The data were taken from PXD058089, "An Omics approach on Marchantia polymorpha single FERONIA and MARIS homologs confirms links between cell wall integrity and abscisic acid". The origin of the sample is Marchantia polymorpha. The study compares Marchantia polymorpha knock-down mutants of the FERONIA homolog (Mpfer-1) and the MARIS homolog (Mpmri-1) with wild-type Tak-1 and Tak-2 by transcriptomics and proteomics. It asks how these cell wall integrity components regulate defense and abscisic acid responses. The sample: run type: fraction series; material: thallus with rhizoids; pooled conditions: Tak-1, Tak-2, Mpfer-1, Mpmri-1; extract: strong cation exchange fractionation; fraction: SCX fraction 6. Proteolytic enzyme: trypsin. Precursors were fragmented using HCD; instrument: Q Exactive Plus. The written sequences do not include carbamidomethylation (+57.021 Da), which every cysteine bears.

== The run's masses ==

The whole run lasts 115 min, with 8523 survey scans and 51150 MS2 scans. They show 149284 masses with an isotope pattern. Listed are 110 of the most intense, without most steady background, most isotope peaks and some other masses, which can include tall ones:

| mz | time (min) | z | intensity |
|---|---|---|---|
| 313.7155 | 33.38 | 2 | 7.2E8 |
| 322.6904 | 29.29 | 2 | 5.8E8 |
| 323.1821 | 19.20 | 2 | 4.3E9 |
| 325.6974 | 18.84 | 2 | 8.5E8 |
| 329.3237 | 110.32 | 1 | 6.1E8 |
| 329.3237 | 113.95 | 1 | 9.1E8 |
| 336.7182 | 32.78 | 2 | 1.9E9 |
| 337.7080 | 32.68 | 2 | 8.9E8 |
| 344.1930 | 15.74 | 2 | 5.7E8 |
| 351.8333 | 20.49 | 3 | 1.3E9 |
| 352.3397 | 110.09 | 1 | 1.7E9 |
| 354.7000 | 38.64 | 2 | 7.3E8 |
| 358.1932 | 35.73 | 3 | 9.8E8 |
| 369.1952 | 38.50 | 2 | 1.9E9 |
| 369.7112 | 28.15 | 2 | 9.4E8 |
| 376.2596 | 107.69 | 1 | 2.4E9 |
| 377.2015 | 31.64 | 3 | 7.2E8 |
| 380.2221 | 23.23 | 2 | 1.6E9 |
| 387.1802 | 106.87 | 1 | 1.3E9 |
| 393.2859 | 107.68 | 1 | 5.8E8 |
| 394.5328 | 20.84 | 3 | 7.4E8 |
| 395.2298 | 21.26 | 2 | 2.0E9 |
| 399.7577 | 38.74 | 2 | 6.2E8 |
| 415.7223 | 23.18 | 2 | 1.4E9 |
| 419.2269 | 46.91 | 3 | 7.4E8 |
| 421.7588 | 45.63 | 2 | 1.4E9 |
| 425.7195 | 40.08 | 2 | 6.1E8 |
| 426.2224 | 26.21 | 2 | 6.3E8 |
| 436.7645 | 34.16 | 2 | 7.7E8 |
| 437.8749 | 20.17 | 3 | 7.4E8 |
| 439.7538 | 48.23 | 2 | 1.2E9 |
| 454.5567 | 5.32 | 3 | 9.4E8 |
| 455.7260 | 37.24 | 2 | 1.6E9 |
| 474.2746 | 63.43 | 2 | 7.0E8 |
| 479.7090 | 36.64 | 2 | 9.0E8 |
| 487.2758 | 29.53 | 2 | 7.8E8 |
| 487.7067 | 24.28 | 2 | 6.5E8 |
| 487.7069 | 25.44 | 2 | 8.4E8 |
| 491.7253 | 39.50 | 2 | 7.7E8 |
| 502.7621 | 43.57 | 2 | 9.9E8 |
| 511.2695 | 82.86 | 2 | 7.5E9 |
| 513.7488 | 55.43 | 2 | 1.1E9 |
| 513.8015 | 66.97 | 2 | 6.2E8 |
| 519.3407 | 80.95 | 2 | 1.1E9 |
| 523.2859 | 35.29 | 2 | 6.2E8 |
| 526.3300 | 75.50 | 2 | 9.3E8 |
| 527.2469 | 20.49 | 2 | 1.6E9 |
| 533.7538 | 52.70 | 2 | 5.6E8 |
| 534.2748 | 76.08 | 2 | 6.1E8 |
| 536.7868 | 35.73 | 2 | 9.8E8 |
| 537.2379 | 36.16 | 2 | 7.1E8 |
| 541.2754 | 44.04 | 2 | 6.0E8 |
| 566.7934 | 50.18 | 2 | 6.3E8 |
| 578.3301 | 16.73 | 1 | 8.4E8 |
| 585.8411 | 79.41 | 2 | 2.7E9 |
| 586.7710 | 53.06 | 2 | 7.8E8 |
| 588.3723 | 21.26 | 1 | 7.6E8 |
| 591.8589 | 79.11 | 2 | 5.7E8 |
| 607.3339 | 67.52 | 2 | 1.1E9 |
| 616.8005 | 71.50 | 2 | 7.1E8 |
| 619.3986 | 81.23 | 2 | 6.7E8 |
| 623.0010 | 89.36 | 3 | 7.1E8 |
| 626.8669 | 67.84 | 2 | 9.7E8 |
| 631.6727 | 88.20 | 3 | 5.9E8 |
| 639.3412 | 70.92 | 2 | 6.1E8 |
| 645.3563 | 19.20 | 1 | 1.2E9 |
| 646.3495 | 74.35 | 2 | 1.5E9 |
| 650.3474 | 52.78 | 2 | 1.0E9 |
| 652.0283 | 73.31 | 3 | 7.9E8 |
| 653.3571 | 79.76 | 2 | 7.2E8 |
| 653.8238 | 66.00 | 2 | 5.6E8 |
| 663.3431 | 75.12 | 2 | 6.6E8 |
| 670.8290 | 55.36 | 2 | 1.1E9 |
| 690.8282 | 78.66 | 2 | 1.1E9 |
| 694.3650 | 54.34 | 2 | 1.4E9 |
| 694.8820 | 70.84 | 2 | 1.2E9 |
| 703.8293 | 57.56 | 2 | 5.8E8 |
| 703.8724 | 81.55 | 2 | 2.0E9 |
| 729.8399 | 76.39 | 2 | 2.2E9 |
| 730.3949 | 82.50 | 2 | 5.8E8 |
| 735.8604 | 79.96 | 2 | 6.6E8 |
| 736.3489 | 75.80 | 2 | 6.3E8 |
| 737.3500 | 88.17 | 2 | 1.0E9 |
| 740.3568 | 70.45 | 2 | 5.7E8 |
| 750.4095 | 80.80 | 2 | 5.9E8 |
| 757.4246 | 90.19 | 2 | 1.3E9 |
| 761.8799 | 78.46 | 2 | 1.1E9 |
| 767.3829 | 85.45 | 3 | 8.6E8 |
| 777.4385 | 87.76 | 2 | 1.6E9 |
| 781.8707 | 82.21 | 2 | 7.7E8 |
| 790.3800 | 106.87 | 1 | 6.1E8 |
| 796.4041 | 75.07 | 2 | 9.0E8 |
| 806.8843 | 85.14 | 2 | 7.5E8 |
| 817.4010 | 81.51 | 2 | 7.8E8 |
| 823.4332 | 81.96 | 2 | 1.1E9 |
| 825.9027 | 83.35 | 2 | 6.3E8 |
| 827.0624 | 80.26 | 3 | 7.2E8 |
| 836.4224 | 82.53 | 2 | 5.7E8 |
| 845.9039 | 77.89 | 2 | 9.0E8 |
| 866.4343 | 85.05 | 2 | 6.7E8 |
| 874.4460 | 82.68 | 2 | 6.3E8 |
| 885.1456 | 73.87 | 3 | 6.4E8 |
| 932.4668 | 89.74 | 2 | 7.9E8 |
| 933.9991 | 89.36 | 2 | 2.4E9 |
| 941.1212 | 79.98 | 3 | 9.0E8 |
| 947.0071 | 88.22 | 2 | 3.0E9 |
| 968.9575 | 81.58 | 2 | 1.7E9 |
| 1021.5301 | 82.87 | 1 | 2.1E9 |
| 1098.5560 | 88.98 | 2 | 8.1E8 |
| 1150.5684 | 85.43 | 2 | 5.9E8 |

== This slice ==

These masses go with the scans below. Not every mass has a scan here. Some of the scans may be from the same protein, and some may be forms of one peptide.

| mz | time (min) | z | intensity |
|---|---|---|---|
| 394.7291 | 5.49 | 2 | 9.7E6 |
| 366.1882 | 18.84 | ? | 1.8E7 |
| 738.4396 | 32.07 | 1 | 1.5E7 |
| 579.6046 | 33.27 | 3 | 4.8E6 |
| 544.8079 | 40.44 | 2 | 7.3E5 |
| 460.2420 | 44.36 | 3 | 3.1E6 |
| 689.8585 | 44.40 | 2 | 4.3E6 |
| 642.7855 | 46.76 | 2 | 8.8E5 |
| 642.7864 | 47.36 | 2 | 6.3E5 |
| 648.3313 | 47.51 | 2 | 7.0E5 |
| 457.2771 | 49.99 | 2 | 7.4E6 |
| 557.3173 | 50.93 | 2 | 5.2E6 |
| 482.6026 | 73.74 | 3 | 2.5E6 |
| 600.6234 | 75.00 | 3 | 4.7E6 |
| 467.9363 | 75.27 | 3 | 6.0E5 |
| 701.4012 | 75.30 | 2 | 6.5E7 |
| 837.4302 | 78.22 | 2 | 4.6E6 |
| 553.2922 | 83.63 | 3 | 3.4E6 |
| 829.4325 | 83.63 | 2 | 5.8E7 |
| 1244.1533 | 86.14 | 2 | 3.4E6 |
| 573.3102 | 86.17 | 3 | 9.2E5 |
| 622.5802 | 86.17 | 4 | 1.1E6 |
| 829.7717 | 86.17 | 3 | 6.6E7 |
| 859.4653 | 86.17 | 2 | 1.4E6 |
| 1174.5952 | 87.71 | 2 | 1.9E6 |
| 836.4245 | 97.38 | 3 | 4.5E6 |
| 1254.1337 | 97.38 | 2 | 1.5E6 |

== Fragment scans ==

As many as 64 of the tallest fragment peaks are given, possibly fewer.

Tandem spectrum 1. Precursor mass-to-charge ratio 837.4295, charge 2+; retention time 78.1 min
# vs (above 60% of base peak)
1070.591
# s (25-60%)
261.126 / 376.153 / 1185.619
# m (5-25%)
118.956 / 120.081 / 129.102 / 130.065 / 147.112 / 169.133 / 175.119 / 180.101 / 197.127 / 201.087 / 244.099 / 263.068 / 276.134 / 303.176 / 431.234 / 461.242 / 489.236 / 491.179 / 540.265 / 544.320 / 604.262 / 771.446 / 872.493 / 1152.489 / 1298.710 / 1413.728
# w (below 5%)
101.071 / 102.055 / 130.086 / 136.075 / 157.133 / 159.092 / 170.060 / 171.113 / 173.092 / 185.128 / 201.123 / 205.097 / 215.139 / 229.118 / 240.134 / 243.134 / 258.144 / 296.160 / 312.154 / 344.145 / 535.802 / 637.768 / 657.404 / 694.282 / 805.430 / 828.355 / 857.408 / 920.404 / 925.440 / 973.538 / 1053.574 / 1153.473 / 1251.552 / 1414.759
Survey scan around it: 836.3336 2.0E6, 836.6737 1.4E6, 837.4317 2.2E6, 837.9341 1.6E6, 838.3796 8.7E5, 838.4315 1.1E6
Possible peptides: {"LM(+15.99)DLDPTTNLLQQR": "high, 99%"}
Ion assignments:
| m/z | ion |
|---|---|
| 101.071 | immonium Q |
| 175.119 | y1 |
| 197.127 | b2-CH4SO |
| 201.123 | internal-DL-CO |
| 229.118 | internal-DL |
| 261.126 | b2 |
| 263.068 | internal-M(+15.99)D |
| 303.176 | y2 |
| 312.154 | b3-CH4SO |
| 344.145 | internal-DLD |
| 376.153 | b3 |
| 431.234 | y3 |
| 461.242 | a4 |
| 489.236 | b4 |
| 491.179 | internal-M(+15.99)DLD |
| 535.802 | y9²⁺ |
| 540.265 | b5-CH4SO |
| 544.320 | y4 |
| 604.262 | b5 |
| 657.404 | y5 |
| 771.446 | y6 |
| 805.430 | precursor-CH4SO²⁺ |
| 872.493 | y7 |
| 973.538 | y8 |
| 1053.574 | y9-NH3 |
| 1070.591 | y9 |
| 1185.619 | y10 |
| 1298.710 | y11 |
| 1413.728 | y12 |

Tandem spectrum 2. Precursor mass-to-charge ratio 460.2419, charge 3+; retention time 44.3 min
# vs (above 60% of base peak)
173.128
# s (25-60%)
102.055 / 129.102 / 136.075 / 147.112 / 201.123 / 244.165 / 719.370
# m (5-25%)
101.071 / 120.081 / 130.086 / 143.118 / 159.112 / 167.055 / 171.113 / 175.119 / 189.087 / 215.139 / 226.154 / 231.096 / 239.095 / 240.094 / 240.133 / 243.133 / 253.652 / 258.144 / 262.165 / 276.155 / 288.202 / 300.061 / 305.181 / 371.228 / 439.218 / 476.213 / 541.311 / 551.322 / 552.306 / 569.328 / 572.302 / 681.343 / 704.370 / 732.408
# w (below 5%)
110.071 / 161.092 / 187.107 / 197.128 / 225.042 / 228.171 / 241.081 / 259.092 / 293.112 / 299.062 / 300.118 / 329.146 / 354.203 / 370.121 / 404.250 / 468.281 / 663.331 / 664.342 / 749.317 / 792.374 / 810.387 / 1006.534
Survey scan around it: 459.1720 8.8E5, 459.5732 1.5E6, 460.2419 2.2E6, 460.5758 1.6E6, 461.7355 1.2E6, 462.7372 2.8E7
Possible peptides: {"KELPTEEIYEK": "high, 99%"}
Ion assignments:
| m/z | ion |
|---|---|
| 102.055 | immonium E |
| 129.102 | y1-H2O |
| 130.086 | y1-NH3 |
| 136.075 | immonium Y |
| 147.112 | y1 |
| 240.133 | b2-H2O |
| 258.144 | b2 |
| 276.155 | y2 |
| 354.203 | b3-NH3 |
| 371.228 | b3 |
| 439.218 | y3 |
| 468.281 | b4 |
| 551.322 | b5-H2O |
| 552.306 | y4 |
| 569.328 | b5 |
| 663.331 | y5-H2O |
| 681.343 | y5 |
| 792.374 | y6-H2O |
| 810.387 | y6 |

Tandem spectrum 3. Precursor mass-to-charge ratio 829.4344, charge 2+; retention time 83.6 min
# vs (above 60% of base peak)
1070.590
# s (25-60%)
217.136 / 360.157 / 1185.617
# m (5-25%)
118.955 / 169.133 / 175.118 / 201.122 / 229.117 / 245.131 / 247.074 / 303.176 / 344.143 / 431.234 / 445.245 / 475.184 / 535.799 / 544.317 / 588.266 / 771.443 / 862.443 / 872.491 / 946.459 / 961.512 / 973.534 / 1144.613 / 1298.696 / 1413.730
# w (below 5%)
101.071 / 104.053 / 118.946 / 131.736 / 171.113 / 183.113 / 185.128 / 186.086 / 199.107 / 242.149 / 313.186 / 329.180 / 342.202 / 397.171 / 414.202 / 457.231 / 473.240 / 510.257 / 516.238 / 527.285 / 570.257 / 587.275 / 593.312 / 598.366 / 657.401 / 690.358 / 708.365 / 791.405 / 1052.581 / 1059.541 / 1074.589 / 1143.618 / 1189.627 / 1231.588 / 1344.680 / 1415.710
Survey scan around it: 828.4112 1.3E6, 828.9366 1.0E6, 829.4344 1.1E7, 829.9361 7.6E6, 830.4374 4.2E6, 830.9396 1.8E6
Compared with scan 1, the neutral mass is about 15.99 Da lighter. Shared peaks include scan 1's y6, y7, y8, y9, y9²⁺, y10, y11 and y12. Moved by the same mass: that scan's b2 to 245.131, b3 to 360.157, b4 to 473.240, b5 to 588.266.
Possible peptides: {"LMDLDPTTNLLQQR": "high, 99%"}
Ion assignments:
| m/z | ion |
|---|---|
| 101.071 | immonium Q |
| 104.053 | immonium M |
| 171.113 | internal-PT-CO |
| 175.118 | y1 |
| 199.107 | internal-PT |
| 201.122 | internal-DL-CO |
| 217.136 | a2 |
| 229.117 | internal-DL |
| 242.149 | internal-LQ |
| 245.131 | b2 |
| 247.074 | internal-MD |
| 303.176 | y2 |
| 329.180 | internal-TNL |
| 344.143 | internal-DLD |
| 360.157 | b3 |
| 431.234 | y3 |
| 445.245 | a4 |
| 473.240 | b4 |
| 475.184 | internal-MDLD |
| 535.799 | y9²⁺ |
| 544.317 | y4 |
| 570.257 | b5-H2O |
| 588.266 | b5 |
| 593.312 | y10²⁺ |
| 657.401 | y5 |
| 771.443 | y6 |
| 872.491 | y7 |
| 973.534 | y8 |
| 1052.581 | y9-H2O |
| 1070.590 | y9 |
| 1185.617 | y10 |
| 1298.696 | y11 |
| 1413.730 | y12 |
Apparently also in the isolation window: NAGPEDLVATEAMLAR [z=2] - b2 186.086, y6 690.358, y7 791.405, y8 862.443, y9 961.512, y10 1074.589, y11 1189.627, y13 1415.710

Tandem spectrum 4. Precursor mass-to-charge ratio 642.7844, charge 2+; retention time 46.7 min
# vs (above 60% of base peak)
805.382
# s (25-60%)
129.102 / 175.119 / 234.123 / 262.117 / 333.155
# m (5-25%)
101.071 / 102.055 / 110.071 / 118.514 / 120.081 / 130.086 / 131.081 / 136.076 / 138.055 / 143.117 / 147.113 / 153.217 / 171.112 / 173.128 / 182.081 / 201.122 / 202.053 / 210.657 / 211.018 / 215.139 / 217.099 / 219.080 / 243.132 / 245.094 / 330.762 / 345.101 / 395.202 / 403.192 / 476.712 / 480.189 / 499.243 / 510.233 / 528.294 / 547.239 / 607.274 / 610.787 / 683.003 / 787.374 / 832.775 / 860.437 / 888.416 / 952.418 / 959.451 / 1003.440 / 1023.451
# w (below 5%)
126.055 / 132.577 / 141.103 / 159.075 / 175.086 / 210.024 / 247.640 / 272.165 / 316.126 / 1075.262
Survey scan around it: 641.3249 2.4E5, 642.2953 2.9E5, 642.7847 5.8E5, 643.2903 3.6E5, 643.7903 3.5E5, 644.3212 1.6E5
Possible peptides: {"NFAM(+15.99)PTPN(+0.98)GYR": "high, 99%"}
Ion assignments:
| m/z | ion |
|---|---|
| 120.081 | immonium F |
| 136.076 | immonium Y |
| 175.119 | y1 |
| 219.080 | internal-AM(+15.99) |
| 234.123 | a2 |
| 245.094 | b2-NH3 |
| 262.117 | b2 |
| 316.126 | b3-NH3 |
| 333.155 | b3 |
| 395.202 | y3 |
| 403.192 | y7²⁺ |
| 476.712 | y8²⁺ |
| 480.189 | b4 |
| 510.233 | y4 |
| 610.787 | precursor-CH4SO²⁺ |
| 787.374 | y7-H2O |
| 805.382 | y7 |
| 888.416 | y8-CH4SO |
| 952.418 | y8 |
| 959.451 | y9-CH4SO |
| 1023.451 | y9 |

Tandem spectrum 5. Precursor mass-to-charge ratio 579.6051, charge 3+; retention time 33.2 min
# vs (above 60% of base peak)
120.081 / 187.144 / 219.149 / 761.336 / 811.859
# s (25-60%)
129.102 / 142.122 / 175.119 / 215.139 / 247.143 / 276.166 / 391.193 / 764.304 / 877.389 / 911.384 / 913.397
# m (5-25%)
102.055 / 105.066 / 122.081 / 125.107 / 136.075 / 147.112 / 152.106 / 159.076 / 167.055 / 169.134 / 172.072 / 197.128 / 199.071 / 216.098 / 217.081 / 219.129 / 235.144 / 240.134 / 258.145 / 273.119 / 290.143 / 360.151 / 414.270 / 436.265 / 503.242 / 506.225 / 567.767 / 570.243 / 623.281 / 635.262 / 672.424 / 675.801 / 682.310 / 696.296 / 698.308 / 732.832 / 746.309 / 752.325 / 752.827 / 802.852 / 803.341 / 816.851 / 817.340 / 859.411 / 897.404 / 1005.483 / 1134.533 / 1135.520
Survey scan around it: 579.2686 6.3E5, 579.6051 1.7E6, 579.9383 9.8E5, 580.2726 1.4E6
Possible peptides: {"LTGNSEEKIEEDTDR picked at isotope +1": "high, 99%"}
Ion assignments:
| m/z | ion |
|---|---|
| 102.055 | immonium E |
| 159.076 | internal-TG |
| 172.072 | internal-GN |
| 175.119 | y1 |
| 187.144 | a2 |
| 197.128 | b2-H2O |
| 199.071 | internal-SE-H2O |
| 215.139 | b2 |
| 217.081 | internal-SE |
| 240.134 | internal-EK-H2O |
| 258.145 | internal-EK |
| 273.119 | y2-NH3 |
| 290.143 | y2 |
| 360.151 | internal-TGNS |
| 391.193 | y3 |
| 503.242 | y8²⁺ |
| 506.225 | y4 |
| 567.767 | y9²⁺ |
| 623.281 | y10-H2O²⁺ |
| 635.262 | y5 |
| 675.801 | y11²⁺ |
| 732.832 | y12²⁺ |
| 752.325 | y13-H2O²⁺ |
| 752.827 | y13-NH3²⁺ |
| 761.336 | y13²⁺ |
| 764.304 | y6 |
| 802.852 | y14-H2O²⁺ |
| 803.341 | y14-NH3²⁺ |
| 811.859 | y14²⁺ |
| 859.411 | b8 |
| 877.389 | y7 |
| 1005.483 | y8 |
| 1134.533 | y9 |

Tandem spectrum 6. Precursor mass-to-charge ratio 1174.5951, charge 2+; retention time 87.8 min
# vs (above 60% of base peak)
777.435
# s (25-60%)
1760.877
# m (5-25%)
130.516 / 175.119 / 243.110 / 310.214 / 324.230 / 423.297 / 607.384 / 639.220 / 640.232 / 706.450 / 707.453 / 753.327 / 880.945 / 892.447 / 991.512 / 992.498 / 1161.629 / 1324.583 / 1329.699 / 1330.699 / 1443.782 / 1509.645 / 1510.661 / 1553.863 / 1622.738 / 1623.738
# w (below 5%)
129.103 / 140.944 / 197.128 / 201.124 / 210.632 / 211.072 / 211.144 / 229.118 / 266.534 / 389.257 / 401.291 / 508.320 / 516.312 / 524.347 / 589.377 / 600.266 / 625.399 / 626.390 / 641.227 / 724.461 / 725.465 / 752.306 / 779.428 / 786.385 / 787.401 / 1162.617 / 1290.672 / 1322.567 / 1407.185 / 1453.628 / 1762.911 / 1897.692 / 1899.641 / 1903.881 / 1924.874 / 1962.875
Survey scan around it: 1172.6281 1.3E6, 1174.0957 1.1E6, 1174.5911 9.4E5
Possible peptides: {"VPIITTVIGEGGSGGALAIGCCDK picked at isotope +3": "fairly high, 90%"}
Ion assignments:
| m/z | ion |
|---|---|
| 129.103 | y1-H2O |
| 197.128 | b2 |
| 310.214 | b3 |
| 423.297 | b4 |
| 524.347 | b5 |
| 607.384 | b6-H2O |
| 625.399 | b6 |
| 639.220 | y5 |
| 706.450 | b7-H2O |
| 707.453 | b7-H2O 13C |
| 724.461 | b7 |
| 725.465 | b7 13C |
| 752.306 | y6 |
| 1322.567 | y14 |

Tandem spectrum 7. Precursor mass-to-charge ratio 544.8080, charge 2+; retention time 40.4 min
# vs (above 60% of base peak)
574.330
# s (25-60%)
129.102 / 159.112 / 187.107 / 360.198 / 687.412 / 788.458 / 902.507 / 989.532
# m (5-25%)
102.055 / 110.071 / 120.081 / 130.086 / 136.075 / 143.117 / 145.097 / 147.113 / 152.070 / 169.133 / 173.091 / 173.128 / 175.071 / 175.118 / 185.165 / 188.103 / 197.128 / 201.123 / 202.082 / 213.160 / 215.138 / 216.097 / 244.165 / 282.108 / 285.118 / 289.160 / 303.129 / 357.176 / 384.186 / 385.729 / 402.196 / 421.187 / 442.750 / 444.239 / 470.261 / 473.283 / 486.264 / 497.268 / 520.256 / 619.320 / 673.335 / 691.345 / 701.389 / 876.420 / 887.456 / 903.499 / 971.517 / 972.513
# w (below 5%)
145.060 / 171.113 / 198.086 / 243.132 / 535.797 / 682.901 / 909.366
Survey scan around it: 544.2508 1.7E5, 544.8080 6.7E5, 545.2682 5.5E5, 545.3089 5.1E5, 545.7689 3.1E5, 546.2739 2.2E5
Possible peptides: {"VSNTITLGQR": "high, 99%"}
Ion assignments:
| m/z | ion |
|---|---|
| 143.117 | internal-LG-CO |
| 159.112 | a2 |
| 171.113 | internal-LG |
| 175.118 | y1 |
| 187.107 | b2 |
| 188.103 | internal-NT-CO |
| 197.128 | internal-TI-H2O |
| 198.086 | internal-NT-H2O |
| 202.082 | internal-SN |
| 215.138 | internal-TI |
| 216.097 | internal-NT |
| 285.118 | internal-SNT-H2O |
| 303.129 | internal-SNT |
| 360.198 | y3 |
| 384.186 | b4-H2O |
| 385.729 | y7-H2O²⁺ |
| 402.196 | b4 |
| 442.750 | y8-H2O²⁺ |
| 473.283 | y4 |
| 486.264 | y9-H2O²⁺ |
| 497.268 | b5-H2O |
| 535.797 | precursor-H2O²⁺ |
| 574.330 | y5 |
| 687.412 | y6 |
| 788.458 | y7 |
| 902.507 | y8 |
| 971.517 | y9-H2O |
| 972.513 | y9-NH3 |
| 989.532 | y9 |

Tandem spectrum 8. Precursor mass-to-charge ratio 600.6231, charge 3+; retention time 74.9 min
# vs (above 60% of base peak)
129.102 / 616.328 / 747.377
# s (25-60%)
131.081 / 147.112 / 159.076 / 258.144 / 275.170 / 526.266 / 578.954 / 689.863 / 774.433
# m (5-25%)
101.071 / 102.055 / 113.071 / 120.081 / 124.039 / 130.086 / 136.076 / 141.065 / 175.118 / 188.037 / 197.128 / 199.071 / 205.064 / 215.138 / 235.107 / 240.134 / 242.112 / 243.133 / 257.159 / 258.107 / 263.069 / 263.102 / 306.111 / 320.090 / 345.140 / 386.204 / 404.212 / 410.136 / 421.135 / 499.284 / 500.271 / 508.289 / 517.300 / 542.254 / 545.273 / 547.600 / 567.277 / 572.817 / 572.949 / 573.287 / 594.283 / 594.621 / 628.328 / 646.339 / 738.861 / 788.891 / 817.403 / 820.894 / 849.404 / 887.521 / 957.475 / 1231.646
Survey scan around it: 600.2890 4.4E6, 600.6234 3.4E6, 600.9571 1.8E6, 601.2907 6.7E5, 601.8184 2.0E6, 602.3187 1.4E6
Possible peptides: {"TGM(+15.99)DFSEQIKELEQK picked at isotope +1": "high, 99%"}
Ion assignments:
| m/z | ion |
|---|---|
| 101.071 | immonium Q |
| 102.055 | immonium E |
| 120.081 | immonium F |
| 129.102 | y1-H2O |
| 130.086 | y1-NH3 |
| 131.081 | a2 |
| 141.065 | b2-H2O |
| 147.112 | y1 |
| 159.076 | b2 |
| 205.064 | internal-GM(+15.99) |
| 215.138 | internal-EL-CO |
| 235.107 | internal-FS |
| 242.112 | b3-CH4SO |
| 243.133 | internal-EL |
| 257.159 | y2-H2O |
| 258.107 | internal-EQ |
| 258.144 | y2-NH3 |
| 263.069 | internal-M(+15.99)D |
| 263.102 | internal-DF |
| 275.170 | y2 |
| 306.111 | b3 |
| 320.090 | internal-GM(+15.99)D |
| 345.140 | internal-SEQ |
| 386.204 | y3-H2O |
| 404.212 | y3 |
| 410.136 | internal-M(+15.99)DF |
| 421.135 | b4 |
| 499.284 | y4-H2O |
| 500.271 | y4-NH3 |
| 508.289 | y8²⁺ |
| 517.300 | y4 |
| 547.600 | y13³⁺ |
| 572.817 | y9²⁺ |
| 578.954 | precursor-CH4SO³⁺ |
| 594.283 | precursor-H2O³⁺ |
| 594.621 | precursor-H2O³⁺ 13C |
| 616.328 | y10²⁺ |
| 628.328 | y5-H2O |
| 646.339 | y5 |
| 689.863 | y11²⁺ |
| 738.861 | y12-NH3²⁺ |
| 747.377 | y12²⁺ |
| 774.433 | y6 |
| 788.891 | y13-CH4SO²⁺ |
| 817.403 | y14-CH4SO²⁺ |
| 820.894 | y13²⁺ |
| 849.404 | y14²⁺ |
| 887.521 | y7 |
| 1231.646 | y10 |

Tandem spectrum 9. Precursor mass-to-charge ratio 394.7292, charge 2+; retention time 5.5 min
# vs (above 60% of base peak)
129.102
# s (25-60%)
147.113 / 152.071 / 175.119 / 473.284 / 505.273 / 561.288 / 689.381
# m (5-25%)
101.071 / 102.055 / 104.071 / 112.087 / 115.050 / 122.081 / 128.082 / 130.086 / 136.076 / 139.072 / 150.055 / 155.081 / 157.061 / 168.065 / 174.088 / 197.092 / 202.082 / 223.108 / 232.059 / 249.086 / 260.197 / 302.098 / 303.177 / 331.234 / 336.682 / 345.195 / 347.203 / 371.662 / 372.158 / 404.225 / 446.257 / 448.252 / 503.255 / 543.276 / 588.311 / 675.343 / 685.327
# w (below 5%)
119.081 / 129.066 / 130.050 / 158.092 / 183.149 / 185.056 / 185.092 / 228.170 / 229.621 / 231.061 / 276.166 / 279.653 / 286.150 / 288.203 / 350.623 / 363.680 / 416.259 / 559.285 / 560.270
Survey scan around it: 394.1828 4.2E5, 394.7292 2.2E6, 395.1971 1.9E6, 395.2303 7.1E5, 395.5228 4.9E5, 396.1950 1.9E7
Possible peptides: {"VKDDALK": "high, 99%"}
Ion assignments:
| m/z | ion |
|---|---|
| 129.102 | y1-H2O |
| 130.086 | y1-NH3 |
| 147.113 | y1 |
| 228.170 | b2 |
| 260.197 | y2 |
| 302.098 | internal-DDA |
| 331.234 | y3 |
| 336.682 | y6-NH3²⁺ |
| 345.195 | y6²⁺ |
| 446.257 | y4 |
| 543.276 | y5-H2O |
| 561.288 | y5 |
| 689.381 | y6 |

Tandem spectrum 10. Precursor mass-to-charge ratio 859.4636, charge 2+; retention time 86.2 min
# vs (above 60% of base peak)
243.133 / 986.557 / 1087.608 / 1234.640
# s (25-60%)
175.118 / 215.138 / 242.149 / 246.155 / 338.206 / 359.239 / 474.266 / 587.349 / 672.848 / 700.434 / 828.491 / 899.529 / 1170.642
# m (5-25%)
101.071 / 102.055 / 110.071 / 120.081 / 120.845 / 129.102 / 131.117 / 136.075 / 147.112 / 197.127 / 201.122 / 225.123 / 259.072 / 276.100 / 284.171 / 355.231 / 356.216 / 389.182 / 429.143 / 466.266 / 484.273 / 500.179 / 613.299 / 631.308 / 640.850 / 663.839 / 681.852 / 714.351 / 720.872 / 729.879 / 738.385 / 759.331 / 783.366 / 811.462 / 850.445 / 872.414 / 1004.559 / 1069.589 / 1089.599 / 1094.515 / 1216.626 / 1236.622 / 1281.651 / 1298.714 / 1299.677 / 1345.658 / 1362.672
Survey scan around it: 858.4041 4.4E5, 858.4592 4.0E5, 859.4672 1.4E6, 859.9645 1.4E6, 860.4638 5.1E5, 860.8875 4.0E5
Possible peptides: {"ELLQM(+15.99)TSAQLLDIAR": "high, 99%"}
Ion assignments:
| m/z | ion |
|---|---|
| 101.071 | immonium Q |
| 102.055 | a1 |
| 175.118 | y1 |
| 215.138 | a2 |
| 225.123 | b2-H2O |
| 242.149 | internal-LQ |
| 243.133 | b2 |
| 246.155 | y2 |
| 276.100 | internal-QM(+15.99) |
| 338.206 | b3-H2O |
| 355.231 | internal-LLQ |
| 356.216 | b3 |
| 359.239 | y3 |
| 389.182 | internal-LQM(+15.99) |
| 466.266 | b4-H2O |
| 474.266 | y4 |
| 484.273 | b4 |
| 587.349 | y5 |
| 613.299 | b5-H2O |
| 631.308 | b5 |
| 672.848 | y12-H2O²⁺ |
| 681.852 | y12²⁺ |
| 700.434 | y6 |
| 714.351 | b6-H2O |
| 729.879 | y13-NH3²⁺ |
| 811.462 | y7-NH3 |
| 828.491 | y7 |
| 850.445 | precursor-H2O²⁺ |
| 872.414 | b8-H2O |
| 899.529 | y8 |
| 986.557 | y9 |
| 1069.589 | y10-H2O |
| 1087.608 | y10 |
| 1170.642 | y11-CH4SO |
| 1216.626 | y11-H2O |
| 1234.640 | y11 |

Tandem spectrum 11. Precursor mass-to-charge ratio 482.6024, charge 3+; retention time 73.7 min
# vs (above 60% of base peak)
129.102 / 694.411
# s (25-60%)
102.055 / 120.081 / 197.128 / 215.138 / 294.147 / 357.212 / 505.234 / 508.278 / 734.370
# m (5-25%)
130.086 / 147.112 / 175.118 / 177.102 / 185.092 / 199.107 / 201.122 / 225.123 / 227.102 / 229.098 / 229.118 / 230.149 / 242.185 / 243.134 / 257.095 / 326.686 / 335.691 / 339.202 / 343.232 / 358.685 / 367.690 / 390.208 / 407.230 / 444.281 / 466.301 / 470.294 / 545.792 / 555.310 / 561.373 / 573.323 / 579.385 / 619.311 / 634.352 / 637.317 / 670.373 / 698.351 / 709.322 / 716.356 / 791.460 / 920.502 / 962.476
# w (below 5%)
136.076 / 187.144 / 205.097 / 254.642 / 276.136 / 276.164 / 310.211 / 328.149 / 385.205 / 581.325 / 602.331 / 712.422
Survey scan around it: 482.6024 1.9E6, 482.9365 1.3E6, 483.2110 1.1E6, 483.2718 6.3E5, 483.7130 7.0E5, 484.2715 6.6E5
Possible peptides: {"ELLKLDPETLM(+15.99)K": "high, 99%"}
Ion assignments:
| m/z | ion |
|---|---|
| 102.055 | a1 |
| 129.102 | y1-H2O |
| 130.086 | y1-NH3 |
| 147.112 | y1 |
| 199.107 | internal-PE-CO |
| 201.122 | internal-LD-CO |
| 215.138 | a2 |
| 225.123 | b2-H2O |
| 227.102 | internal-PE |
| 229.118 | internal-LD |
| 230.149 | y2-CH4SO |
| 242.185 | internal-LK |
| 243.134 | b2 |
| 254.642 | y4²⁺ |
| 276.136 | y2-H2O |
| 294.147 | y2 |
| 328.149 | internal-PET |
| 335.691 | y6-CH4SO²⁺ |
| 343.232 | y3-CH4SO |
| 357.212 | internal-KLD |
| 358.685 | y6-H2O²⁺ |
| 367.690 | y6²⁺ |
| 390.208 | y3-NH3 |
| 407.230 | y3 |
| 444.281 | y4-CH4SO |
| 466.301 | b4-H2O |
| 470.294 | internal-LKLD |
| 508.278 | y4 |
| 545.792 | y9²⁺ |
| 573.323 | y5-CH4SO |
| 579.385 | b5-H2O |
| 602.331 | y10²⁺ |
| 619.311 | y5-H2O |
| 637.317 | y5 |
| 670.373 | y6-CH4SO |
| 694.411 | b6-H2O |
| 712.422 | b6 |
| 716.356 | y6-H2O |
| 734.370 | y6 |
| 791.460 | b7-H2O |
| 920.502 | b8-H2O |
| 962.476 | y8 |

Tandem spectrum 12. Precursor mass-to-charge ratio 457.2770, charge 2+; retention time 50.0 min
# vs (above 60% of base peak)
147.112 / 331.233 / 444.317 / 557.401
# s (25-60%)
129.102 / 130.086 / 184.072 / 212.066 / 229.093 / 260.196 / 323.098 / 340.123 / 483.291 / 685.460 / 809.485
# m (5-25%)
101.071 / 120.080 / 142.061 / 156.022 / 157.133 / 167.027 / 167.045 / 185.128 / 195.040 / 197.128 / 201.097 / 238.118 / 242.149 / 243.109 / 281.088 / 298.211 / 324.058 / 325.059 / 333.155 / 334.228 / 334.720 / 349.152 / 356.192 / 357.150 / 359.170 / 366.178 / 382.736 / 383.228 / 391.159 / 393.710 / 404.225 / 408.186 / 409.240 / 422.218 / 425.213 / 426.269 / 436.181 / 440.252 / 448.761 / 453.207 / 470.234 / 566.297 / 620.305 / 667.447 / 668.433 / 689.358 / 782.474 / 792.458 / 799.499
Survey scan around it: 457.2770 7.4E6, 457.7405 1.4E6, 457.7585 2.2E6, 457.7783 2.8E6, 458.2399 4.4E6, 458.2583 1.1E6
Possible peptides: {"NNQLLAIK": "high, 99%"}
Ion assignments:
| m/z | ion |
|---|---|
| 101.071 | immonium Q |
| 129.102 | y1-H2O |
| 130.086 | y1-NH3 |
| 147.112 | y1 |
| 157.133 | internal-LA-CO |
| 185.128 | internal-LA |
| 201.097 | a2 |
| 212.066 | b2-NH3 |
| 229.093 | b2 |
| 242.149 | internal-QL |
| 243.109 | internal-NQ |
| 260.196 | y2 |
| 298.211 | internal-LLA |
| 331.233 | y3 |
| 334.720 | y6-NH3²⁺ |
| 340.123 | b3-NH3 |
| 356.192 | internal-NQL |
| 357.150 | b3 |
| 426.269 | internal-QLLA |
| 444.317 | y4 |
| 448.761 | precursor-NH3²⁺ |
| 453.207 | b4-NH3 |
| 470.234 | b4 |
| 557.401 | y5 |
| 566.297 | b5-NH3 |
| 668.433 | y6-NH3 |
| 685.460 | y6 |
| 782.474 | y7-NH3 |
| 799.499 | y7 |

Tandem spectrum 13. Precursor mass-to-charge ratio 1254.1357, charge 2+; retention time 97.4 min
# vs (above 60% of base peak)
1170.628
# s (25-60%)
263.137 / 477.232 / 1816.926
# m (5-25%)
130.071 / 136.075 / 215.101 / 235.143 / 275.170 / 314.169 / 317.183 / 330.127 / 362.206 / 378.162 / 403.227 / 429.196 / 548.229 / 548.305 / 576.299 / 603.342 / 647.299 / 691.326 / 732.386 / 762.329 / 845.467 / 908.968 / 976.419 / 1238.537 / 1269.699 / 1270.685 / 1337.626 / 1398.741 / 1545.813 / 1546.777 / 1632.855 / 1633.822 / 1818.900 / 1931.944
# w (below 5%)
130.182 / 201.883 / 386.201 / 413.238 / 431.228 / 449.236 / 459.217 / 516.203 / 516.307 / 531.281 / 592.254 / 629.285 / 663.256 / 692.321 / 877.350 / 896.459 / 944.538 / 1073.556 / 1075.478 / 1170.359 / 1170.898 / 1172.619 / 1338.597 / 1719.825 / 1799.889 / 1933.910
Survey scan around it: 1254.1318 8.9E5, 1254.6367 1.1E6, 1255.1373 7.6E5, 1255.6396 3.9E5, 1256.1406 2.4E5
Possible peptides: {"YVVDVDPSSFEVPEVLESLQGAK": "high, 99%"}
Ion assignments:
| m/z | ion |
|---|---|
| 136.075 | immonium Y |
| 215.101 | internal-VD |
| 235.143 | a2 |
| 263.137 | b2 |
| 275.170 | y3 |
| 314.169 | internal-VVD |
| 330.127 | internal-DVD |
| 362.206 | b3 |
| 386.201 | y4-NH3 |
| 403.227 | y4 |
| 413.238 | internal-VVDV |
| 429.196 | internal-VDVD |
| 449.236 | a4 |
| 459.217 | b4-H2O |
| 477.232 | b4 |
| 516.307 | y5 |
| 548.229 | internal-PSSFE |
| 548.305 | a5 |
| 576.299 | b5 |
| 603.342 | y6 |
| 647.299 | internal-PSSFEV |
| 691.326 | b6 |
| 732.386 | y7 |
| 845.467 | y8 |
| 908.968 | y17²⁺ |
| 944.538 | y9 |
| 1170.628 | y11 |
| 1238.537 | b11 |
| 1269.699 | y12 |
| 1337.626 | b12 |
| 1398.741 | y13 |
| 1545.813 | y14 |
| 1632.855 | y15 |
| 1799.889 | y17-NH3 |
| 1816.926 | y17 |
| 1931.944 | y18 |

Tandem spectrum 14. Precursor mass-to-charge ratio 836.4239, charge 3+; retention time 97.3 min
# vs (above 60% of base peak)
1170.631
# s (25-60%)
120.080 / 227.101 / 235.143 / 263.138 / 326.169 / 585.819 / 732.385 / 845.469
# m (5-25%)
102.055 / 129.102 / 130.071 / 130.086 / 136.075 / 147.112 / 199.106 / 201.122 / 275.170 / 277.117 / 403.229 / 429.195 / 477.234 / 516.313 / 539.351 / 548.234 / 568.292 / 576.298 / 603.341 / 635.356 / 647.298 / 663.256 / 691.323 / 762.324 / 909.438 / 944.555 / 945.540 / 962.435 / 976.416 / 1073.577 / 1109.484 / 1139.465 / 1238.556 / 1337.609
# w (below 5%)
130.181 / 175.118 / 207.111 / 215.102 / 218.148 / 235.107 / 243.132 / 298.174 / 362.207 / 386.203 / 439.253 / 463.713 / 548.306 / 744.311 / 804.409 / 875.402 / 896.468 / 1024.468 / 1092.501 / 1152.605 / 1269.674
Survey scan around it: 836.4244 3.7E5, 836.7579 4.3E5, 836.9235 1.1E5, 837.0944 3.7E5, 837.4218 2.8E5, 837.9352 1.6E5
The same neutral mass as scan 13, in a different charge state and at about the same time. Recurring here: scan 13's y4, y5, y6, y7, y8, y9, y11 and y12.
Possible peptides: {"YVVDVDPSSFEVPEVLESLQGAK": "high, 99%"}
Ion assignments:
| m/z | ion |
|---|---|
| 102.055 | immonium E |
| 120.080 | immonium F |
| 129.102 | y1-H2O |
| 130.086 | y1-NH3 |
| 136.075 | immonium Y |
| 147.112 | y1 |
| 199.106 | internal-PE-CO |
| 201.122 | y2-NH3 |
| 207.111 | internal-SF-CO |
| 215.102 | internal-VD |
| 218.148 | y2 |
| 227.101 | internal-PE |
| 235.107 | internal-SF |
| 235.143 | a2 |
| 243.132 | internal-LE |
| 263.138 | b2 |
| 275.170 | y3 |
| 277.117 | internal-FE |
| 326.169 | internal-EVP |
| 362.207 | b3 |
| 386.203 | y4-NH3 |
| 403.229 | y4 |
| 429.195 | internal-VDVD |
| 439.253 | internal-PEVL |
| 477.234 | b4 |
| 516.313 | y5 |
| 548.234 | internal-PSSFE |
| 548.306 | a5 |
| 568.292 | internal-PEVLE |
| 576.298 | b5 |
| 585.819 | y11²⁺ |
| 603.341 | y6 |
| 635.356 | y12²⁺ |
| 647.298 | internal-PSSFEV |
| 691.323 | b6 |
| 732.385 | y7 |
| 845.469 | y8 |
| 875.402 | b8 |
| 944.555 | y9 |
| 962.435 | b9 |
| 1073.577 | y10 |
| 1152.605 | y11-H2O |
| 1170.631 | y11 |
| 1238.556 | b11 |
| 1269.674 | y12 |
| 1337.609 | b12 |

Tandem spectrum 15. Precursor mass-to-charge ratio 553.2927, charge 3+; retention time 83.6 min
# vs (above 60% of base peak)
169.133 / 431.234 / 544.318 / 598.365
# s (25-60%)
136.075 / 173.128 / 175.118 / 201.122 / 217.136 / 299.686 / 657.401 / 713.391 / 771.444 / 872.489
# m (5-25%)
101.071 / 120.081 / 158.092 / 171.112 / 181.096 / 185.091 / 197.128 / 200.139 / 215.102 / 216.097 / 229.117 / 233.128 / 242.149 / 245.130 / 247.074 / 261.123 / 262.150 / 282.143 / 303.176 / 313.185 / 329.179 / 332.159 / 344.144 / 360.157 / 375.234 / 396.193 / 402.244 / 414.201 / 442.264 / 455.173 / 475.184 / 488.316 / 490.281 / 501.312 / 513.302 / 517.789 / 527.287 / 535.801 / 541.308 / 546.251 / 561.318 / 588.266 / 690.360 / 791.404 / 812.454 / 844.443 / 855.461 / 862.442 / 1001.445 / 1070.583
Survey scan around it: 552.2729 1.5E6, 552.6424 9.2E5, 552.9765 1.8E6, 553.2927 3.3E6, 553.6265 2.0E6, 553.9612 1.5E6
Same neutral mass as scan 3, in a different charge state and at about the same time. The peaks in common include that scan's y2, y3, y4, y5, y6, y7, y9 and y9²⁺.
Possible peptides: {"LMDLDPTTNLLQQR": "high, 99%"}
Ion assignments:
| m/z | ion |
|---|---|
| 101.071 | immonium Q |
| 158.092 | y1-NH3 |
| 175.118 | y1 |
| 217.136 | a2 |
| 245.130 | b2 |
| 303.176 | y2 |
| 332.159 | a3 |
| 344.144 | internal-DLD |
| 360.157 | b3 |
| 431.234 | y3 |
| 475.184 | internal-MDLD |
| 527.287 | y4-NH3 |
| 535.801 | y9²⁺ |
| 544.318 | y4 |
| 588.266 | b5 |
| 657.401 | y5 |
| 771.444 | y6 |
| 855.461 | y7-NH3 |
| 872.489 | y7 |
| 1070.583 | y9 |
Apparently also in the isolation window: SIQLAPYAVDPVLNR [z=3] - b2 201.122, b3 329.179, y3 402.244, b4 442.264, y4 501.312, b5 513.302, y5 598.365, y6 713.391, y7 812.454

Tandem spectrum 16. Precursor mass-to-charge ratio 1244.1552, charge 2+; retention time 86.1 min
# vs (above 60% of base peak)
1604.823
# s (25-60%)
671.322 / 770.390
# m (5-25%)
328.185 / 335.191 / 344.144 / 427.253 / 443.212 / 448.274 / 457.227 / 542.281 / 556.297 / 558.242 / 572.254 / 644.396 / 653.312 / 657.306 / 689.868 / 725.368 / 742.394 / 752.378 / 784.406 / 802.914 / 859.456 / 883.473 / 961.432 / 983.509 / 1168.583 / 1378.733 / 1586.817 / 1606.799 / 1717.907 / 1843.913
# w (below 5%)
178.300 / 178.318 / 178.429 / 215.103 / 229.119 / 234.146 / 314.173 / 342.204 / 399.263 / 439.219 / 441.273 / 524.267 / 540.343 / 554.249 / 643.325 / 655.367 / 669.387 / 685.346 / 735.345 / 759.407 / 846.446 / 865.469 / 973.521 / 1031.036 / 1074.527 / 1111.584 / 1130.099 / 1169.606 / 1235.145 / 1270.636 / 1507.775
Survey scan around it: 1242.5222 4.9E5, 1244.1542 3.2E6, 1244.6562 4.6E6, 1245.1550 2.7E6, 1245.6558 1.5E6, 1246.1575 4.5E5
Possible peptides: {"LDVVDEVIPEPLGGAHSDPVLTSK": "high, 99%"}
Ion assignments:
| m/z | ion |
|---|---|
| 215.103 | internal-DV |
| 229.119 | b2 |
| 234.146 | y2 |
| 314.173 | internal-DVV |
| 328.185 | b3 |
| 335.191 | y3 |
| 342.204 | internal-EVI |
| 344.144 | internal-VDE |
| 427.253 | b4 |
| 443.212 | internal-VVDE |
| 448.274 | y4 |
| 457.227 | internal-DEVI |
| 524.267 | b5-H2O |
| 542.281 | b5 |
| 643.325 | a6 |
| 644.396 | y6 |
| 653.312 | b6-H2O |
| 671.322 | b6 |
| 689.868 | y14²⁺ |
| 742.394 | y7-NH3 |
| 752.378 | b7-H2O |
| 770.390 | b7 |
| 802.914 | y16²⁺ |
| 846.446 | y8 |
| 859.456 | y17²⁺ |
| 865.469 | b8-H2O |
| 883.473 | b8 |
| 973.521 | y19²⁺ |
| 983.509 | y9 |
| 1031.036 | y20²⁺ |
| 1130.099 | y22²⁺ |
| 1168.583 | y12 |
| 1235.145 | precursor-H2O²⁺ |
| 1378.733 | y14 |
| 1507.775 | y15 |
| 1586.817 | y16-H2O |
| 1604.823 | y16 |
| 1717.907 | y17 |
| 1843.913 | b18 |

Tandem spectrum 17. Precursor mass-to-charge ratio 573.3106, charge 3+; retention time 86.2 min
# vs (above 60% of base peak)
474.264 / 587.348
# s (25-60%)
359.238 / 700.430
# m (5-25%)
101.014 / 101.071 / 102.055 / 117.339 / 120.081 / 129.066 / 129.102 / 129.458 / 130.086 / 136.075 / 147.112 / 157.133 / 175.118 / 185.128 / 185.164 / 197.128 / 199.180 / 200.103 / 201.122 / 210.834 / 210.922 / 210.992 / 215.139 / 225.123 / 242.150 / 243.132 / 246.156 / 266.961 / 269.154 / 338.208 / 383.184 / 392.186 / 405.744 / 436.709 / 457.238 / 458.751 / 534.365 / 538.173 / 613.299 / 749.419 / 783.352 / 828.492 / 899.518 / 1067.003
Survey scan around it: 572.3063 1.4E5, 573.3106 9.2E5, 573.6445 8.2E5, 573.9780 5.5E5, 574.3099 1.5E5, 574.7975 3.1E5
Same neutral mass as scan 10, at another charge and at about the same time. Recurring here: scan 10's y1, y2, y3, y4, y5, y6, y7 and y8.
Possible peptides: {"ELLQM(+15.99)TSAQLLDIAR": "high, 99%"}
Ion assignments:
| m/z | ion |
|---|---|
| 101.071 | immonium Q |
| 102.055 | a1 |
| 157.133 | internal-IA-CO |
| 175.118 | y1 |
| 185.128 | internal-IA |
| 200.103 | internal-AQ |
| 215.139 | a2 |
| 225.123 | b2-H2O |
| 242.150 | internal-LQ |
| 243.132 | b2 |
| 246.156 | y2 |
| 338.208 | b3-H2O |
| 359.238 | y3 |
| 405.744 | y7-H2O²⁺ |
| 457.238 | y4-NH3 |
| 474.264 | y4 |
| 587.348 | y5 |
| 613.299 | b5-H2O |
| 700.430 | y6 |
| 828.492 | y7 |
| 899.518 | y8 |

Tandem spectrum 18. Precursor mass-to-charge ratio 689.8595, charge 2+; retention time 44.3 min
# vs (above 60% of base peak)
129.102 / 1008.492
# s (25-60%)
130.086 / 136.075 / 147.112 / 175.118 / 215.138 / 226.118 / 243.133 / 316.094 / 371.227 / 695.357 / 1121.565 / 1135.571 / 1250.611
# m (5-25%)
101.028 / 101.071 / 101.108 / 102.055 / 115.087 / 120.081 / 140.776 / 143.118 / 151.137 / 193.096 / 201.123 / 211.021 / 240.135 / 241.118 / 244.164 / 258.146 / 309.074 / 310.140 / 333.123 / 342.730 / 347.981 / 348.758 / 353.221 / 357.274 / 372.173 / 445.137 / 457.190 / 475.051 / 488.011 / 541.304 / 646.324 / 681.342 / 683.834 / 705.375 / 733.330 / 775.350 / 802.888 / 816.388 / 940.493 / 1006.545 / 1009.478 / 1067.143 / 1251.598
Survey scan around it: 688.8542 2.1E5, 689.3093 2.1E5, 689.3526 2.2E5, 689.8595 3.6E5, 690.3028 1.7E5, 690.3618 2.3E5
Same neutral mass as scan 2, at another charge and at about the same time. The peaks in common include that scan's b2, b3, y1 and y5.
Possible peptides: {"KELPTEEIYEK": "high, 99%"}
Ion assignments:
| m/z | ion |
|---|---|
| 101.108 | a1 |
| 102.055 | immonium E |
| 129.102 | y1-H2O |
| 130.086 | y1-NH3 |
| 136.075 | immonium Y |
| 147.112 | y1 |
| 240.135 | b2-H2O |
| 241.118 | b2-NH3 |
| 258.146 | b2 |
| 371.227 | b3 |
| 372.173 | internal-EEI |
| 457.190 | internal-PTEE |
| 681.342 | y5 |
| 940.493 | b8 |
| 1008.492 | y8 |
| 1121.565 | y9 |
| 1250.611 | y10 |

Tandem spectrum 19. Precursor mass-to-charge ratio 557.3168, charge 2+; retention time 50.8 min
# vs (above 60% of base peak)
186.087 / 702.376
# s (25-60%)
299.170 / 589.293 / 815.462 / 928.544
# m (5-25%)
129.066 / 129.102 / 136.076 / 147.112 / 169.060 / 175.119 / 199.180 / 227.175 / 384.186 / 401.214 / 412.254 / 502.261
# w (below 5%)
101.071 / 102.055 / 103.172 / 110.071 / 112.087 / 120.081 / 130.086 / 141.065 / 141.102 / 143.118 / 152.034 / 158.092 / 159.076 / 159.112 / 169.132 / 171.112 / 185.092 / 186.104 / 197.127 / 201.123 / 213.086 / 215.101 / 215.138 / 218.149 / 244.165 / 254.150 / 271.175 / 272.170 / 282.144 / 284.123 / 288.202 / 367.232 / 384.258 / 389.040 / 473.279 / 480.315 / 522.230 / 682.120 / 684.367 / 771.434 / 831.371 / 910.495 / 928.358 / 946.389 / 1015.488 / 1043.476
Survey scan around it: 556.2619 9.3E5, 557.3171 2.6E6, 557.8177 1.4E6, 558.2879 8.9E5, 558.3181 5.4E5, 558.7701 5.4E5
Possible peptides: {"GQIIISTPER": "high, 99%"}
Ion assignments:
| m/z | ion |
|---|---|
| 101.071 | immonium Q |
| 102.055 | immonium E |
| 112.087 | immonium R-NH3 |
| 158.092 | a2 |
| 169.060 | b2-NH3 |
| 175.119 | y1 |
| 186.087 | b2 |
| 199.180 | internal-II-CO |
| 201.123 | internal-IS |
| 227.175 | internal-II |
| 271.175 | a3 |
| 282.144 | b3-NH3 |
| 299.170 | b3 |
| 384.186 | y3-NH3 |
| 384.258 | a4 |
| 401.214 | y3 |
| 412.254 | b4 |
| 502.261 | y4 |
| 589.293 | y5 |
| 684.367 | y6-H2O |
| 702.376 | y6 |
| 815.462 | y7 |
| 928.544 | y8 |

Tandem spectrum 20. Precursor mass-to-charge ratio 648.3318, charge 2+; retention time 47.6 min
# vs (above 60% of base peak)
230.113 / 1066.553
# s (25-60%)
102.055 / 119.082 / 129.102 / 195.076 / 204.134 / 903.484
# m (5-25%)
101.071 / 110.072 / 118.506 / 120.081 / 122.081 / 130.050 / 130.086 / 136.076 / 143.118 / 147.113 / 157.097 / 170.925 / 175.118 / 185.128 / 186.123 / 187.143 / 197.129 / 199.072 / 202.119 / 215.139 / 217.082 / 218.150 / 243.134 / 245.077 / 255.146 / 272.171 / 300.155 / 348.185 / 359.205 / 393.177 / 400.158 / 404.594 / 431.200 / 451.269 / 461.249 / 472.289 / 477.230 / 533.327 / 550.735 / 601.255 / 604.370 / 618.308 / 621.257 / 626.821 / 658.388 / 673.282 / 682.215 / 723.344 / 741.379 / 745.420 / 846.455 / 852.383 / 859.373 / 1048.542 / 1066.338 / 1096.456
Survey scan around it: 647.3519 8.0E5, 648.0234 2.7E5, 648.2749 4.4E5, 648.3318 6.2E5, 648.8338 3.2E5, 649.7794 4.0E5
Possible peptides: {"TQYGTSSVLSPR": "high, 99%"}
Ion assignments:
| m/z | ion |
|---|---|
| 101.071 | immonium Q |
| 136.076 | immonium Y |
| 175.118 | y1 |
| 202.119 | a2 |
| 230.113 | b2 |
| 255.146 | y2-NH3 |
| 272.171 | y2 |
| 359.205 | y3 |
| 393.177 | b3 |
| 472.289 | y4 |
| 621.257 | b6-NH3 |
| 658.388 | y6 |
| 745.420 | y7 |
| 846.455 | y8 |
| 903.484 | y9 |
| 1048.542 | y10-H2O |
| 1066.553 | y10 |

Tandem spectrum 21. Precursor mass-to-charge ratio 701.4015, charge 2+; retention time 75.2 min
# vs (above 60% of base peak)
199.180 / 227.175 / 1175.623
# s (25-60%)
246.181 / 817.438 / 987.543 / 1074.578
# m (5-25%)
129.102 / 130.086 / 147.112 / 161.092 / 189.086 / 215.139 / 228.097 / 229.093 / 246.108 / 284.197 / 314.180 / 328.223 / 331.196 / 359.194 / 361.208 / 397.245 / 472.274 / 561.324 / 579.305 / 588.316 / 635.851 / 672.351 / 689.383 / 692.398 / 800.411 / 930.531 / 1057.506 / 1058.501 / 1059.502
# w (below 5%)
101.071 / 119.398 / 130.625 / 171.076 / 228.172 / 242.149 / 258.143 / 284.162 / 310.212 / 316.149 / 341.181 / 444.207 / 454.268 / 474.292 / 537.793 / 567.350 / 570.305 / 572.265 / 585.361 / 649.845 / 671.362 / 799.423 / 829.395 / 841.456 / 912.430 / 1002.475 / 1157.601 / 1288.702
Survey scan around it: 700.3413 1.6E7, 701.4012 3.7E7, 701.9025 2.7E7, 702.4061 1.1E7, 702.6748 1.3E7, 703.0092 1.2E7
Possible peptides: {"LLTSGLQQSLDVK": "high, 99%"}
Ion assignments:
| m/z | ion |
|---|---|
| 101.071 | immonium Q |
| 129.102 | y1-H2O |
| 130.086 | y1-NH3 |
| 147.112 | y1 |
| 161.092 | internal-TS-CO |
| 171.076 | internal-TS-H2O |
| 189.086 | internal-TS |
| 199.180 | a2 |
| 215.139 | internal-LT |
| 227.175 | b2 |
| 228.097 | internal-TSG-H2O |
| 228.172 | y2-H2O |
| 242.149 | internal-LQ |
| 246.108 | internal-TSG |
| 246.181 | y2 |
| 258.143 | internal-SGL |
| 310.212 | b3-H2O |
| 316.149 | internal-SLD |
| 328.223 | b3 |
| 359.194 | internal-LTSG |
| 361.208 | y3 |
| 397.245 | b4-H2O |
| 444.207 | internal-QSLD |
| 454.268 | b5-H2O |
| 472.274 | b5 |
| 474.292 | y4 |
| 537.793 | y10²⁺ |
| 561.324 | y5 |
| 567.350 | b6-H2O |
| 579.305 | y11-H2O²⁺ |
| 585.361 | b6 |
| 588.316 | y11²⁺ |
| 635.851 | y12-H2O²⁺ |
| 672.351 | y6-NH3 |
| 689.383 | y6 |
| 692.398 | precursor-H2O²⁺ |
| 799.423 | y7-H2O |
| 800.411 | y7-NH3 |
| 817.438 | y7 |
| 930.531 | y8 |
| 987.543 | y9 |
| 1074.578 | y10 |
| 1175.623 | y11 |
| 1288.702 | y12 |

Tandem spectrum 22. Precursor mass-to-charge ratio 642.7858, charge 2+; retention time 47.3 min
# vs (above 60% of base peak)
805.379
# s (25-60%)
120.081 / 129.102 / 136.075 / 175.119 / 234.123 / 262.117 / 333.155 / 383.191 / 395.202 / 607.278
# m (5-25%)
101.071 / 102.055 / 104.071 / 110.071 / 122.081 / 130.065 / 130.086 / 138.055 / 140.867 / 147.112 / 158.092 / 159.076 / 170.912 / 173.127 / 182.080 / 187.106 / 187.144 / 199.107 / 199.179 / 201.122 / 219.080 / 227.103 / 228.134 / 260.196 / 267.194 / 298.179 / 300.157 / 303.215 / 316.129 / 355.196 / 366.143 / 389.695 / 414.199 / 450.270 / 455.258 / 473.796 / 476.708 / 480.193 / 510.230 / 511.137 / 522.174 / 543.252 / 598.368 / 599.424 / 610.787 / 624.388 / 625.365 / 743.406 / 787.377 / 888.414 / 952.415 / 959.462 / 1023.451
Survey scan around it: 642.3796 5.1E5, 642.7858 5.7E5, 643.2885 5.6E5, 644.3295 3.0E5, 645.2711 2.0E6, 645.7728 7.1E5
Same precursor as scan 4. Shared peaks include that scan's b4, y1, y3, y4, y7, y8, y8²⁺ and y9.
Possible peptides: {"NFAM(+15.99)PTPN(+0.98)GYR": "high, 99%"}
Ion assignments:
| m/z | ion |
|---|---|
| 120.081 | immonium F |
| 136.075 | immonium Y |
| 158.092 | y1-NH3 |
| 175.119 | y1 |
| 199.107 | internal-PT |
| 219.080 | internal-AM(+15.99) |
| 234.123 | a2 |
| 262.117 | b2 |
| 316.129 | b3-NH3 |
| 333.155 | b3 |
| 395.202 | y3 |
| 476.708 | y8²⁺ |
| 480.193 | b4 |
| 510.230 | y4 |
| 607.278 | y5 |
| 610.787 | precursor-CH4SO²⁺ |
| 787.377 | y7-H2O |
| 805.379 | y7 |
| 888.414 | y8-CH4SO |
| 952.415 | y8 |
| 1023.451 | y9 |

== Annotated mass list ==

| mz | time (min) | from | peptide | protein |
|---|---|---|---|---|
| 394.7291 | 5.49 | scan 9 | VKDDALK | RNA helicase (A0A176VG96) |
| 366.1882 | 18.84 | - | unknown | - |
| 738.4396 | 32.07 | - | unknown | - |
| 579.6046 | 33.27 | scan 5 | LTGNSEEKIEEDTDR picked at isotope +1 | ATP-dependent Clp protease proteolytic subunit (A0A176W3A0) |
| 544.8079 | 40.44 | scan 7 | VSNTITLGQR | RING-type domain-containing protein (A0AAF6BDT6) |
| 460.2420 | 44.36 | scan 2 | KELPTEEIYEK | ATP-dependent Clp protease proteolytic subunit (A0A176W3A0) |
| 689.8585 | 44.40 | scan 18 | KELPTEEIYEK | ATP-dependent Clp protease proteolytic subunit (A0A176W3A0) |
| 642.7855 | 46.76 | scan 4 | NFAM(+15.99)PTPN(+0.98)GYR | acetyl-CoA carboxytransferase (A0A176W7B8) |
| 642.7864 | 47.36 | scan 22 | NFAM(+15.99)PTPN(+0.98)GYR | acetyl-CoA carboxytransferase (A0A176W7B8) |
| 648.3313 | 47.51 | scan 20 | TQYGTSSVLSPR | RING-type domain-containing protein (A0AAF6BDT6) |
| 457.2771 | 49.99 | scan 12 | NNQLLAIK | RNA helicase (A0A176VG96) |
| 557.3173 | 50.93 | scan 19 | GQIIISTPER | RNA helicase (A0A176VG96) |
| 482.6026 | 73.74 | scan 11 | ELLKLDPETLM(+15.99)K | acetyl-CoA carboxytransferase (A0A176W7B8) |
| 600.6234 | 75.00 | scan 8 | TGM(+15.99)DFSEQIKELEQK picked at isotope +1 | acetyl-CoA carboxytransferase (A0A176W7B8) |
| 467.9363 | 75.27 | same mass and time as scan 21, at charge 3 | LLTSGLQQSLDVK | acetyl-CoA carboxytransferase (A0A176W7B8) |
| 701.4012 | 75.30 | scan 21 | LLTSGLQQSLDVK | acetyl-CoA carboxytransferase (A0A176W7B8) |
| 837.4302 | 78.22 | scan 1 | LM(+15.99)DLDPTTNLLQQR | ATP-dependent Clp protease proteolytic subunit (A0A176W3A0) |
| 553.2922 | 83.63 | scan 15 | LMDLDPTTNLLQQR | ATP-dependent Clp protease proteolytic subunit (A0A176W3A0) |
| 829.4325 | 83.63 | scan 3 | LMDLDPTTNLLQQR | ATP-dependent Clp protease proteolytic subunit (A0A176W3A0) |
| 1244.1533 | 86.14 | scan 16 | LDVVDEVIPEPLGGAHSDPVLTSK | acetyl-CoA carboxytransferase (A0A176W7B8) |
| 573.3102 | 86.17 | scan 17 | ELLQM(+15.99)TSAQLLDIAR | RNA helicase (A0A176VG96) |
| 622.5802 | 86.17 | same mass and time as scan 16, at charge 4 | LDVVDEVIPEPLGGAHSDPVLTSK | acetyl-CoA carboxytransferase (A0A176W7B8) |
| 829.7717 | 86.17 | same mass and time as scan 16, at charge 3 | LDVVDEVIPEPLGGAHSDPVLTSK | acetyl-CoA carboxytransferase (A0A176W7B8) |
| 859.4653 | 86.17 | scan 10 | ELLQM(+15.99)TSAQLLDIAR | RNA helicase (A0A176VG96) |
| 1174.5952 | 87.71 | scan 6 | VPIITTVIGEGGSGGALAIGCCDK picked at isotope +3 | acetyl-CoA carboxytransferase (A0A176W7B8) |
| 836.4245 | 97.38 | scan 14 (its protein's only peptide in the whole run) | YVVDVDPSSFEVPEVLESLQGAK | Phosphoglycerate kinase (A0AAF6BYG4) (rests on one peptide) |
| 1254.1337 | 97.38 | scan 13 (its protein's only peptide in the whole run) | YVVDVDPSSFEVPEVLESLQGAK | Phosphoglycerate kinase (A0AAF6BYG4) (rests on one peptide) |

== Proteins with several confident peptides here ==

- Scans 1, 2, 3, 5, 15 and 18: 3 peptides of ATP-dependent Clp protease proteolytic subunit (AXG93_1440s1170, A0A176W3A0). These scans cover residues 80-93, 238-252 and 306-316 of its 328 residues.
- Scans 4, 6, 8, 11, 16, 21 and 22: 6 peptides of acetyl-CoA carboxytransferase (AXG93_223s1210, A0A176W7B8). These scans cover residues 240-254, 339-349, 401-424, 469-492, 504-515 and 555-567 of its 587 residues.
- Scans 7 and 20: 2 peptides of RING-type domain-containing protein (Mp_5g01480, A0AAF6BDT6). These scans cover residues 1432-1443 and 3016-3025 of its 4857 residues.
- Scans 9, 10, 12, 17 and 19: 4 peptides of RNA helicase (AXG93_1130s1780, A0A176VG96). These scans cover residues 1450-1459, 1634-1640, 2028-2042 and 2109-2116 of its 2178 residues.